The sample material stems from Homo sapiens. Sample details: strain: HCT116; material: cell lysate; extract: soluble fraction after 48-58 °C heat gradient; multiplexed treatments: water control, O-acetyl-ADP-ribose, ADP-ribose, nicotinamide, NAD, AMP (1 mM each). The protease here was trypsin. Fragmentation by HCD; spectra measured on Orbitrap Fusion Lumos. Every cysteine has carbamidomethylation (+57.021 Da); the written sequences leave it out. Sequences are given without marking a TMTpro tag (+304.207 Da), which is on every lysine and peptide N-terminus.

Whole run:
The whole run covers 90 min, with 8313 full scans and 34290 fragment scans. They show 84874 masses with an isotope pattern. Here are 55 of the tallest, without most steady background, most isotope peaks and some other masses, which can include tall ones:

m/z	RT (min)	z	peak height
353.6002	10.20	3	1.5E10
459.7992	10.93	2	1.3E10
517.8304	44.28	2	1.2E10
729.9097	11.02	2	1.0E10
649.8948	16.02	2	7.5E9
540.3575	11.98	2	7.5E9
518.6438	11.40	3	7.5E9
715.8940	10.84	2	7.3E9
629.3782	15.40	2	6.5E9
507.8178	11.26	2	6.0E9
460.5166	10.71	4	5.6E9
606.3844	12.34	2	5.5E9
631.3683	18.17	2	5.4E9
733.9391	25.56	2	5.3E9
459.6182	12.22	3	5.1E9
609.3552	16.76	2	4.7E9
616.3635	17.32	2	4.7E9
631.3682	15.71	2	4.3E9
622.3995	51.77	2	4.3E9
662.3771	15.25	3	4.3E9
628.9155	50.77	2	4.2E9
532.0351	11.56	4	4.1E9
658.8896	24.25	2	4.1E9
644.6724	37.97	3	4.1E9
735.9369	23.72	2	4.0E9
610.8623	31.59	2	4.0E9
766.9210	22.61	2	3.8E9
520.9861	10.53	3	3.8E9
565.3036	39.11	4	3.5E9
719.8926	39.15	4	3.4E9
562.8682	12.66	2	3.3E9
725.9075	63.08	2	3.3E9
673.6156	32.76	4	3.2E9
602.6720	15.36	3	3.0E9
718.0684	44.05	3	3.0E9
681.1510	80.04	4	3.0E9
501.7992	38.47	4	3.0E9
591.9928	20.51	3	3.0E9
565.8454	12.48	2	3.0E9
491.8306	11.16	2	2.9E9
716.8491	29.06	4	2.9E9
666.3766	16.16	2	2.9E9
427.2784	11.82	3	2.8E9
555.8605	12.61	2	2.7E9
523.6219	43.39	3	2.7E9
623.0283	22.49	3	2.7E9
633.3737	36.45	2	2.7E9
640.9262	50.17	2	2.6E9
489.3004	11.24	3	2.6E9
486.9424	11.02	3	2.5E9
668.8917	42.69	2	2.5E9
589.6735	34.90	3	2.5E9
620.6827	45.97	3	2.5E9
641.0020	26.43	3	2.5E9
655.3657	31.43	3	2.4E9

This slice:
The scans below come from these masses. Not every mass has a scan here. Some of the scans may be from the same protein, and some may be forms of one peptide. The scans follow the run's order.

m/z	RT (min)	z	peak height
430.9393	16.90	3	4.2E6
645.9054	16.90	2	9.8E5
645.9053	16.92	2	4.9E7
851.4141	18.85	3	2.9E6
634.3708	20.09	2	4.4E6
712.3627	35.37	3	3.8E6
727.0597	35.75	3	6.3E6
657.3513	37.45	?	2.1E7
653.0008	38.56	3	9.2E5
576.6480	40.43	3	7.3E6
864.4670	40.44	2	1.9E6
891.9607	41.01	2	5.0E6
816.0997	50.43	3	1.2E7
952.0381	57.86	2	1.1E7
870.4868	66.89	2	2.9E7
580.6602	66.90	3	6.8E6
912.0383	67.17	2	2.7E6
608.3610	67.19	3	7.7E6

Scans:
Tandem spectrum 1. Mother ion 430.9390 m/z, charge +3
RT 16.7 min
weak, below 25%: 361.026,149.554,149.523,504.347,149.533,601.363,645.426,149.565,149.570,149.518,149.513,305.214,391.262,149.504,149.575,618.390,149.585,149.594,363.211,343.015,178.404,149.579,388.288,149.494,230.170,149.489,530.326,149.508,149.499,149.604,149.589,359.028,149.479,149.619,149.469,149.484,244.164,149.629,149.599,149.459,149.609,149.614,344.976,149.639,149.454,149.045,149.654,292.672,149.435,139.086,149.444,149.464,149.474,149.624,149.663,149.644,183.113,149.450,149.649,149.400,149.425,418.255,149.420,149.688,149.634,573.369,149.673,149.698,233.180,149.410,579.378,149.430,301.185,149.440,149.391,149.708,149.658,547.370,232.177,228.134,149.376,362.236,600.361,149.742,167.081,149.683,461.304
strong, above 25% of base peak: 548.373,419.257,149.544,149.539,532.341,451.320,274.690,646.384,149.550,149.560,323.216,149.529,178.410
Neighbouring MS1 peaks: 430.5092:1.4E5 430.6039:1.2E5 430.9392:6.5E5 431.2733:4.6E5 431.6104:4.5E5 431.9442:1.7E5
Fragment assignments: 451.320 -> y1, 548.373 -> y2, 274.690 -> y2++, 645.426 -> y3, 323.216 -> y3++, 362.236 -> b1, 419.257 -> b2, 646.384 -> b5, 391.262 -> a2, 618.390 -> a5, 228.134 -> internal-GGL, 305.214 -> whole tag
Candidate sequences:
#1 GGGGLPPK (0.85)
From: Probable ATP-dependent RNA helicase DDX17 (DDX17, Q92841)

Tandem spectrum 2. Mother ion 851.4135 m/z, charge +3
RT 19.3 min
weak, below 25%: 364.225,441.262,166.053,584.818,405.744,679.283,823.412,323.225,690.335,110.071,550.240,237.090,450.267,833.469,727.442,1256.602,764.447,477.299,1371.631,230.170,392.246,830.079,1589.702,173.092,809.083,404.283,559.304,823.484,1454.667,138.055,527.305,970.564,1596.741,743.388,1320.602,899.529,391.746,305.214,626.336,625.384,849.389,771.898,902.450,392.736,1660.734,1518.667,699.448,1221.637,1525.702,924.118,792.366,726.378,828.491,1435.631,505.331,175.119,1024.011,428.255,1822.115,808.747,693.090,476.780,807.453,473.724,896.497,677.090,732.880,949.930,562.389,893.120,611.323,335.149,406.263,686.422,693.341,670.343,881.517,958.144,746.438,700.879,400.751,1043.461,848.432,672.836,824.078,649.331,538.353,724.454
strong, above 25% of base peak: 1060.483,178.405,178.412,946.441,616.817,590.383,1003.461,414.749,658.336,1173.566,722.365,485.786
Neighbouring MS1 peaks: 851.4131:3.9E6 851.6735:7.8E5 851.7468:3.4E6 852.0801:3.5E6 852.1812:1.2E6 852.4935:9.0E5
Fragment assignments: 175.119 -> y1, 335.149 -> y2, 550.240 -> y4, 679.283 -> y5, 792.366 -> y6, 849.389 -> y7, 946.441 -> y8, 473.724 -> y8++, 1003.461 -> y9, 1060.483 -> y10, 1173.566 -> y11, 1320.602 -> y12, 1435.631 -> y13, 406.263 -> b1, 477.299 -> b2, 590.383 -> b3, 727.442 -> b4, 364.225 -> b4++, 828.491 -> b5, 414.749 -> b5++, 899.529 -> b6, 450.267 -> b6++, 970.564 -> b7, 485.786 -> b7++, 559.304 -> b8++, 616.817 -> b9++, 690.335 -> b10++, 1043.461 -> y10-NH3, 1256.602 -> y12-CH4SO, 1371.631 -> y13-CH4SO, 1518.667 -> y14-CH4SO, 1589.702 -> y15-CH4SO, 1660.734 -> y16-CH4SO, 405.744 -> b5-H2O++, 881.517 -> b6-H2O, 441.262 -> b6-H2O++, 476.780 -> b7-H2O++, 562.389 -> a3, 699.448 -> a4, 830.079 -> p-CH4SO+++, 173.092 -> internal-TA, 110.071 -> Imm-H, 305.214 -> whole tag
Candidate sequences:
#1 TAIHTAAM[Oxidation]DM[Oxidation]LGGPGIESQCR (0.99)
From: Hydroxysteroid dehydrogenase-like protein 2 (HSDL2, Q6YN16)

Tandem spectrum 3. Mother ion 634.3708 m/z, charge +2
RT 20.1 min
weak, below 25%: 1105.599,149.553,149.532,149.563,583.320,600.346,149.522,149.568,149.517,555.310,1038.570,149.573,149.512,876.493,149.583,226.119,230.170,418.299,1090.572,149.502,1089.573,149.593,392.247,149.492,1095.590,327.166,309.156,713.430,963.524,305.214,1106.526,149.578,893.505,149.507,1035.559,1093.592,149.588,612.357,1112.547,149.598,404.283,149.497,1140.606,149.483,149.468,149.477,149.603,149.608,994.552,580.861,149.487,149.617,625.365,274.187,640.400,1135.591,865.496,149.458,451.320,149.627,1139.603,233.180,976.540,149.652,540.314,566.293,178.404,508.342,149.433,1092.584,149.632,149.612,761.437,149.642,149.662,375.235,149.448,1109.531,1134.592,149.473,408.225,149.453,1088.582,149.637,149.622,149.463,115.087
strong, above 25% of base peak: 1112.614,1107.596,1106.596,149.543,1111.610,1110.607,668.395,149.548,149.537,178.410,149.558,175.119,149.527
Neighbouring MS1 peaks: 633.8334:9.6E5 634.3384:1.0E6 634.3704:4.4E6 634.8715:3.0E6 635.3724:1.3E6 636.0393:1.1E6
Fragment assignments: 175.119 -> y1, 274.187 -> y2, 375.235 -> y3, 600.346 -> y5, 713.430 -> y6, 876.493 -> y7, 392.247 -> b1, 555.310 -> b2, 668.395 -> b3, 893.505 -> b5, 994.552 -> b6, 583.320 -> y5-NH3, 976.540 -> b6-H2O, 640.400 -> a3, 625.365 -> p-H2O++, 305.214 -> whole tag
Candidate sequences:
#1 SYLPQTVR (0.90)
From: Interleukin-6 receptor subunit beta (IL6ST, P40189)

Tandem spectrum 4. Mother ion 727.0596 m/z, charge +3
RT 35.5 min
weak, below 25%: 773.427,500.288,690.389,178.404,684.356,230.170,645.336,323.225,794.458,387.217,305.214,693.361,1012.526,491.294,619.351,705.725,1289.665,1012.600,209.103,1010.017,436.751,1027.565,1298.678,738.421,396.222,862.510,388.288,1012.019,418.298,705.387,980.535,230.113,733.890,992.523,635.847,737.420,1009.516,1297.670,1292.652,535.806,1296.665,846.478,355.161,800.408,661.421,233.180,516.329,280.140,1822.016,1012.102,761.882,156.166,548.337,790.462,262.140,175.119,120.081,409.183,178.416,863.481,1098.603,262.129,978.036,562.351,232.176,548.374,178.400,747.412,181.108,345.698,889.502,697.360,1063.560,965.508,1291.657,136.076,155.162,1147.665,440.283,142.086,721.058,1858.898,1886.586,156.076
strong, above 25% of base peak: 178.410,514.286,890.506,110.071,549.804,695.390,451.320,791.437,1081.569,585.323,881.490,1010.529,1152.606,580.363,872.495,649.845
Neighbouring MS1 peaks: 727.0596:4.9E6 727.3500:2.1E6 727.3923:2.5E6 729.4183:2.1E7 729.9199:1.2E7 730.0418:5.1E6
Fragment assignments: 451.320 -> y1, 580.363 -> y2, 695.390 -> y3, 794.458 -> y4, 881.490 -> y5, 1010.529 -> y6, 1081.569 -> y7, 1152.606 -> y8, 1289.665 -> y9, 645.336 -> y9++, 491.294 -> b1, 619.351 -> b2, 690.389 -> b3, 791.437 -> b4, 890.506 -> b5, 1027.565 -> b6, 514.286 -> b6++, 1098.603 -> b7, 549.804 -> b7++, 585.323 -> b8++, 1298.678 -> b9, 649.845 -> b9++, 693.361 -> b10++, 800.408 -> b12++, 562.351 -> y2-H2O, 863.481 -> y5-H2O, 992.523 -> y6-H2O, 1063.560 -> y7-H2O, 773.427 -> b4-H2O, 872.495 -> b5-H2O, 684.356 -> b10-H2O++, 733.890 -> b11-H2O++, 862.510 -> a5, 721.058 -> p-H2O+++, 181.108 -> internal-HA-CO, 209.103 -> internal-HA, 280.140 -> internal-HAA, 409.183 -> internal-HAAE, 110.071 -> Imm-H, 305.214 -> whole tag
Candidate sequences:
#1 WQATVHAAESVDEK (0.99)
From: Large ribosomal subunit protein mL65 (MRPS30, Q9NP92)

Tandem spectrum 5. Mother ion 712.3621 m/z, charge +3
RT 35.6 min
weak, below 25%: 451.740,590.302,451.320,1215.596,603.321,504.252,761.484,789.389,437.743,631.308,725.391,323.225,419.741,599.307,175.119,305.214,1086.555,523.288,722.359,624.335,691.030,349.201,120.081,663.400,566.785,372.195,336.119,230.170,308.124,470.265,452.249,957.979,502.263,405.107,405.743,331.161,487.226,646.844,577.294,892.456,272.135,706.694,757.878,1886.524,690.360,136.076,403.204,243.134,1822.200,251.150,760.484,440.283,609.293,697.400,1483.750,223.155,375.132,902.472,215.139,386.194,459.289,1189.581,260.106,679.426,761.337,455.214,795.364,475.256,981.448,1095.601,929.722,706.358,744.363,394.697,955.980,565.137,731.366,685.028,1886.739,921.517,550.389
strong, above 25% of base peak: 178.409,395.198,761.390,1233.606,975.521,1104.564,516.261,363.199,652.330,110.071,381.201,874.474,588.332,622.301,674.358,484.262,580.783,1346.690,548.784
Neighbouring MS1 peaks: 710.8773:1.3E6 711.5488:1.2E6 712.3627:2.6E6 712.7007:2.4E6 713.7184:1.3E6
Fragment assignments: 175.119 -> y1, 403.204 -> y3, 504.252 -> y4, 603.321 -> y5, 674.358 -> y6, 761.390 -> y7, 381.201 -> y7++, 874.474 -> y8, 437.743 -> y8++, 975.521 -> y9, 1104.564 -> y10, 1233.606 -> y11, 1346.690 -> y12, 1483.750 -> y13, 452.249 -> b1, 523.288 -> b2, 652.330 -> b3, 789.389 -> b4, 395.198 -> b4++, 902.472 -> b5, 451.740 -> b5++, 516.261 -> b6++, 580.783 -> b7++, 631.308 -> b8++, 731.366 -> b10++, 272.135 -> y2-NH3, 487.226 -> y4-NH3, 744.363 -> y7-NH3, 372.195 -> y7-H2O++, 1086.555 -> y10-H2O, 1215.596 -> y11-H2O, 459.289 -> b2-CH4SO, 588.332 -> b3-CH4SO, 725.391 -> b4-CH4SO, 386.194 -> b4-H2O++, 622.301 -> b8-H2O++, 722.359 -> b10-H2O++, 757.878 -> b11-H2O++, 624.335 -> a3, 691.030 -> p-CH4SO+++, 706.358 -> p-H2O+++, 706.694 -> p-NH3+++, 215.139 -> internal-TL, 223.155 -> internal-HL-CO, 243.134 -> internal-LE, 251.150 -> internal-HL, 110.071 -> Imm-H, 305.214 -> whole tag
Candidate sequences:
#1 M[Oxidation]AEHLEETLSAVTNNR (0.99)
From: Eukaryotic translation initiation factor 4E transporter (EIF4ENIF1, Q9NRA8)

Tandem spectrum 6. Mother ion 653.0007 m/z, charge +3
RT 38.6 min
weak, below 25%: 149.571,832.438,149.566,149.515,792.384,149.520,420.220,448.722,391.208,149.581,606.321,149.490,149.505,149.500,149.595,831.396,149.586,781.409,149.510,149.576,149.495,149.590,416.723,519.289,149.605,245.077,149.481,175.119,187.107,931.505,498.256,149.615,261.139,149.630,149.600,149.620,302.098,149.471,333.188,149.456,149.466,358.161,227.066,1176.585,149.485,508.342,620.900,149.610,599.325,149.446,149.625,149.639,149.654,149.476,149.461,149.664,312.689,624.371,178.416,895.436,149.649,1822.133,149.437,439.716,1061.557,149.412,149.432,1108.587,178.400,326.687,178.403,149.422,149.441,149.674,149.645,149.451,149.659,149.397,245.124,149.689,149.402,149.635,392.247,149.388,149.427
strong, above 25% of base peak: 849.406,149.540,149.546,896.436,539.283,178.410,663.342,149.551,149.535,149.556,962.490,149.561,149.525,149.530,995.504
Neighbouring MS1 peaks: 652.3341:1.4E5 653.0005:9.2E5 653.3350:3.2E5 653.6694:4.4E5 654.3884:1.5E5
Fragment assignments: 175.119 -> y1, 333.188 -> y3, 420.220 -> y4, 519.289 -> y5, 606.321 -> y6, 663.342 -> y7, 792.384 -> y8, 849.406 -> y9, 962.490 -> y10, 1061.557 -> y11, 1176.585 -> y12, 392.247 -> b1, 539.283 -> b2, 781.409 -> b4, 896.436 -> b5, 995.504 -> b6, 1108.587 -> b7, 245.124 -> y2-NH3, 831.396 -> y9-H2O, 832.438 -> b5-CH4SO, 931.505 -> b6-CH4SO, 624.371 -> a3, 358.161 -> internal-IED
Candidate sequences:
#1 SM[Oxidation]IEDVLGEGSVSASR (0.99)
From: Eukaryotic translation initiation factor 4E transporter (EIF4ENIF1, Q9NRA8)

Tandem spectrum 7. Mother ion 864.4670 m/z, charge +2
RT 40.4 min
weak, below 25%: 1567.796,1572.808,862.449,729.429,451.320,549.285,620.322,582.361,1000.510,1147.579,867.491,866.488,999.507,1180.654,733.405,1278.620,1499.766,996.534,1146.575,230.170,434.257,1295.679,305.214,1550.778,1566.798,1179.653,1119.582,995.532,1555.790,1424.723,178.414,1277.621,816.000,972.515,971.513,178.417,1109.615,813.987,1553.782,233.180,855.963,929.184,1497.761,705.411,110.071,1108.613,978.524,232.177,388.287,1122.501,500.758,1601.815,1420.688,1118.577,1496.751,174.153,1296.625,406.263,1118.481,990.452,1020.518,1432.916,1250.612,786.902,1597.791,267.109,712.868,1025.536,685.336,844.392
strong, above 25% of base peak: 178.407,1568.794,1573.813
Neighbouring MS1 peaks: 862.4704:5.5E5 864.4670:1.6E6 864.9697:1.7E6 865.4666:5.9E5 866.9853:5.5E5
Fragment assignments: 451.320 -> y1, 582.361 -> y2, 729.429 -> y3, 866.488 -> y4, 995.532 -> y5, 1108.613 -> y6, 1179.653 -> y7, 434.257 -> b1, 549.285 -> b2, 620.322 -> b3, 733.405 -> b4, 862.449 -> b5, 999.507 -> b6, 1146.575 -> b7, 1277.621 -> b8, 406.263 -> a1, 705.411 -> a4, 971.513 -> a6, 1118.577 -> a7, 855.963 -> p-NH3++, 110.071 -> Imm-H, 305.214 -> whole tag, 867.491 -> y4 isotope, 972.515 -> a6 isotope, 1000.510 -> b6 isotope
Candidate sequences:
#1 EDAIEHFMK (0.99)
From: Poly [ADP-ribose] polymerase 1 (PARP1, P09874)

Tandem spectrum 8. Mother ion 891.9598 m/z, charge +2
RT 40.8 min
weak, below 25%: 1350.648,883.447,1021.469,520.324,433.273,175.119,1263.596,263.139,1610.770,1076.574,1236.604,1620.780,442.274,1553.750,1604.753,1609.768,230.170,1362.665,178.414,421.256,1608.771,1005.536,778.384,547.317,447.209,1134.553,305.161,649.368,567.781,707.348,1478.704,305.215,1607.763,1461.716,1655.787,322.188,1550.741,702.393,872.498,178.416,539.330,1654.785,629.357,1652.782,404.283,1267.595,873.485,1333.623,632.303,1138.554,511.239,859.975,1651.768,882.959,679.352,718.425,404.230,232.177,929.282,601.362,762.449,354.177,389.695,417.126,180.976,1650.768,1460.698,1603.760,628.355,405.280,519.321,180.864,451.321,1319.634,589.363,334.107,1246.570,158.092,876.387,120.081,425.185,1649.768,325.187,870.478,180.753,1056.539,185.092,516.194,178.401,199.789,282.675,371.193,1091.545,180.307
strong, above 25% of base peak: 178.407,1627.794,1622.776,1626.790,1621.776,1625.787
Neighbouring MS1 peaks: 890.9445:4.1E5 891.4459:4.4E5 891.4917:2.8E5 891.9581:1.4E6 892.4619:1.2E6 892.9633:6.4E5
Fragment assignments: 175.119 -> y1, 322.188 -> y2, 421.256 -> y3, 520.324 -> y4, 649.368 -> y5, 762.449 -> y6, 1005.536 -> y8, 1076.574 -> y9, 1236.604 -> y10, 1350.648 -> y11, 433.273 -> b1, 547.317 -> b2, 707.348 -> b3, 778.384 -> b4, 1021.469 -> b6, 1134.553 -> b7, 1263.596 -> b8, 1362.665 -> b9, 158.092 -> y1-NH3, 305.161 -> y2-NH3, 404.230 -> y3-NH3, 872.498 -> y7-H2O, 873.485 -> y7-NH3, 1333.623 -> y11-NH3, 876.387 -> b5-NH3, 1246.570 -> b8-NH3, 405.280 -> a1, 519.321 -> a2, 679.352 -> a3, 882.959 -> p-H2O++, 883.447 -> p-NH3++, 371.193 -> internal-QIE, 120.081 -> Imm-F, 305.215 -> whole tag
Candidate sequences:
#1 QNCADQIEVVFR (0.99)
From: Large ribosomal subunit protein mL65 (MRPS30, Q9NP92)

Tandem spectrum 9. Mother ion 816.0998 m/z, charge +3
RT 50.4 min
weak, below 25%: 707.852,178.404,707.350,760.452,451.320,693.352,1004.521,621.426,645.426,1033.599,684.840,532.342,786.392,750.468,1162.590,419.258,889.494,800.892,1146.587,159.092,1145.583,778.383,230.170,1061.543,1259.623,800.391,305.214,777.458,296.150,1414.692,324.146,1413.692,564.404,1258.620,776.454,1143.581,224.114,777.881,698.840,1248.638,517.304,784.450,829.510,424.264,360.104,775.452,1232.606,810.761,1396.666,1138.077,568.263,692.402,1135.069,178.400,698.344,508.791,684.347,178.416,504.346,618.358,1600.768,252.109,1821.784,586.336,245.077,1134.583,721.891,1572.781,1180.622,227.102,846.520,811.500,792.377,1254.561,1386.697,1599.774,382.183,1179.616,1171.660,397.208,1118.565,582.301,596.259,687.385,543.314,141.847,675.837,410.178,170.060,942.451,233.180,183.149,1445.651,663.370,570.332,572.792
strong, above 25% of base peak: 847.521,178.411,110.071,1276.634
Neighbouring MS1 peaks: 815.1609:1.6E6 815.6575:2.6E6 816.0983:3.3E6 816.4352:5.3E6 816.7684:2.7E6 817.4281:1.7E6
Fragment assignments: 451.320 -> y1, 564.404 -> y2, 621.426 -> y3, 750.468 -> y4, 847.521 -> y5, 424.264 -> y5++, 1033.599 -> y6, 517.304 -> y6++, 721.891 -> y10++, 419.258 -> b1, 532.342 -> b2, 645.426 -> b3, 760.452 -> b4, 889.494 -> b5, 1004.521 -> b6, 1061.543 -> b7, 1162.590 -> b8, 1276.634 -> b9, 1413.692 -> b10, 707.350 -> b10++, 1599.774 -> b11, 800.391 -> b11++, 829.510 -> y5-H2O, 508.791 -> y6-NH3++, 1258.620 -> b9-H2O, 1396.666 -> b10-NH3, 698.344 -> b10-H2O++, 698.840 -> b10-NH3++, 504.346 -> a2, 1248.638 -> a9, 224.114 -> internal-NH-CO, 227.102 -> internal-PE, 245.077 -> internal-DE, 252.109 -> internal-NH, 296.150 -> internal-HW-CO, 324.146 -> internal-HW, 360.104 -> internal-DED, 397.208 -> internal-PEGL, 410.178 -> internal-GTNH, 110.071 -> Imm-H, 159.092 -> Imm-W, 305.214 -> whole tag, 707.852 -> b10++ isotope, 800.892 -> b11++ isotope, 1259.623 -> b9-H2O isotope, 1414.692 -> b10 isotope, 1600.768 -> b11 isotope
Candidate sequences:
#1 NLIDEDGTNHWPEGLK (0.99)
From: Ran-binding protein 6 (RANBP6, O60518)

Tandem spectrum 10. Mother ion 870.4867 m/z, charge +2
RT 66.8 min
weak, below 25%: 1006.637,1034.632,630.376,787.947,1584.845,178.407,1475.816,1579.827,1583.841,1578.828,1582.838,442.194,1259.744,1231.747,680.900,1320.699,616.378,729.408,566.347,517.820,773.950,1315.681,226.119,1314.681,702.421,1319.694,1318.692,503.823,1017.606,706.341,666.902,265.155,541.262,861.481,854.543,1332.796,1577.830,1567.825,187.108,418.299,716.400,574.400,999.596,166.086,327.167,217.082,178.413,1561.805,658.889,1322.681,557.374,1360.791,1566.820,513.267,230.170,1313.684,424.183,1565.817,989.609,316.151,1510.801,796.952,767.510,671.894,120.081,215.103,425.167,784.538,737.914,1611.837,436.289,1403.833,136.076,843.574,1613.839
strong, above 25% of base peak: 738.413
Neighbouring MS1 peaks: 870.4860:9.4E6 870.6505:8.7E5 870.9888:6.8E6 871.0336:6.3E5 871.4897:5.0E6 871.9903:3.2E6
Fragment assignments: 166.086 -> y1, 265.155 -> y2, 706.341 -> y6, 1322.681 -> y11, 418.299 -> b1, 574.400 -> b2, 784.538 -> b4, 1034.632 -> b6, 517.820 -> b6++, 566.347 -> b7++, 1259.744 -> b8, 630.376 -> b8++, 1360.791 -> b9, 680.900 -> b9++, 1475.816 -> b10, 738.413 -> b10++, 787.947 -> b11++, 557.374 -> b2-NH3, 767.510 -> b4-NH3, 854.543 -> b5-NH3, 1017.606 -> b6-NH3, 671.894 -> b9-H2O++, 729.408 -> b10-H2O++, 1006.637 -> a6, 1231.747 -> a8, 1332.796 -> a9, 861.481 -> p-H2O++, 187.108 -> internal-DV-CO, 215.103 -> internal-DV, 217.082 -> internal-TD, 226.119 -> internal-PQ, 316.151 -> internal-TDV, 327.167 -> internal-PQT, 442.194 -> internal-PQTD, 541.262 -> internal-PQTDV, 120.081 -> Imm-F, 136.076 -> Imm-Y
Candidate sequences:
#1 LRPLSYPQTDVF (0.99)
From: Cell division control protein 42 homolog (CDC42, P60953) (or a close relative)

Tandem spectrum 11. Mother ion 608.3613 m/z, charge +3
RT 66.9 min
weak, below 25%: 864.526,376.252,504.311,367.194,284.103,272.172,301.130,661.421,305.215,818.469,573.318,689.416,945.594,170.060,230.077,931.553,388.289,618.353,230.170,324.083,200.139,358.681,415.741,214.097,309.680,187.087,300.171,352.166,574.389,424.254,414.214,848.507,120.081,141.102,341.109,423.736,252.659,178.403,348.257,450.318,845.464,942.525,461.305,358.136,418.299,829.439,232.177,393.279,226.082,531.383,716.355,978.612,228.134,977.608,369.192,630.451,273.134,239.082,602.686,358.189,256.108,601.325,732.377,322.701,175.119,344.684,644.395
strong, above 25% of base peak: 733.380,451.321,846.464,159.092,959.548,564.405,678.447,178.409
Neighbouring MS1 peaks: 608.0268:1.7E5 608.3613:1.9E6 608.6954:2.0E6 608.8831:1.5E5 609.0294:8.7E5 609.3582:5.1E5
Fragment assignments: 451.321 -> y1, 564.405 -> y2, 678.447 -> y3, 864.526 -> y4, 977.608 -> y5, 376.252 -> b1, 504.311 -> b2, 618.353 -> b3, 733.380 -> b4, 846.464 -> b5, 959.548 -> b6, 661.421 -> y3-NH3, 424.254 -> y4-NH3++, 601.325 -> b3-NH3, 716.355 -> b4-NH3, 829.439 -> b5-NH3, 942.525 -> b6-NH3, 348.257 -> a1, 818.469 -> a5, 931.553 -> a6, 602.686 -> p-NH3+++, 200.139 -> internal-NI-CO, 228.134 -> internal-NI, 230.077 -> internal-ND, 273.134 -> internal-WN-CO, 300.171 -> internal-IW, 301.130 -> internal-WN, 358.136 -> internal-QND, 414.214 -> internal-IWN, 159.092 -> Imm-W, 305.215 -> whole tag, 978.612 -> y5 isotope
Candidate sequences:
#1 AQNDLIWNIK (0.99)
From: Poly [ADP-ribose] polymerase 1 (PARP1, P09874)

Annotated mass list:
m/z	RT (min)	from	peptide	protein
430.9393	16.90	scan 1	GGGGLPPK	DDX17
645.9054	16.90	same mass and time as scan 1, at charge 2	GGGGLPPK	DDX17
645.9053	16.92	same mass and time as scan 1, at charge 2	GGGGLPPK	DDX17
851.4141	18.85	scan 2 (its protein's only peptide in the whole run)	TAIHTAAM[Oxidation]DM[Oxidation]LGGPGIESQCR	HSDL2 (rests on one peptide)
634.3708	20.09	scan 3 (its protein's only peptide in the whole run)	SYLPQTVR	IL6ST (rests on one peptide)
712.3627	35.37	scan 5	M[Oxidation]AEHLEETLSAVTNNR	EIF4ENIF1
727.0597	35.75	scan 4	WQATVHAAESVDEK	MRPS30
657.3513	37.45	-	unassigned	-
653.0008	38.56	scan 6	SM[Oxidation]IEDVLGEGSVSASR	EIF4ENIF1
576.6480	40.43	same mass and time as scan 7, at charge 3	EDAIEHFMK	PARP1
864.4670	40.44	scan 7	EDAIEHFMK	PARP1
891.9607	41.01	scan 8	QNCADQIEVVFR	MRPS30
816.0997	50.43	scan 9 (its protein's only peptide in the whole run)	NLIDEDGTNHWPEGLK	RANBP6 (rests on one peptide)
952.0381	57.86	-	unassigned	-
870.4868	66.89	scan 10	LRPLSYPQTDVF	CDC42 (or a close relative)
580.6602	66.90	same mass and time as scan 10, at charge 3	LRPLSYPQTDVF	CDC42 (or a close relative)
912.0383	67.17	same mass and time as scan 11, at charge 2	AQNDLIWNIK	PARP1
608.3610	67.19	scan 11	AQNDLIWNIK	PARP1

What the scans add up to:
- Scans 4 and 8: 2 peptides of Large ribosomal subunit protein mL65 (MRPS30, Q9NP92). These scans cover residues 66-79 and 314-325 of its 439 residues.
- Scans 5 and 6: 2 peptides of Eukaryotic translation initiation factor 4E transporter (EIF4ENIF1, Q9NRA8). These scans cover residues 321-336 and 458-473 of its 985 residues.
- Scans 7 and 11: 2 peptides of Poly [ADP-ribose] polymerase 1 (PARP1, P09874). These scans cover residues 240-249 and 608-616 of its 1014 residues.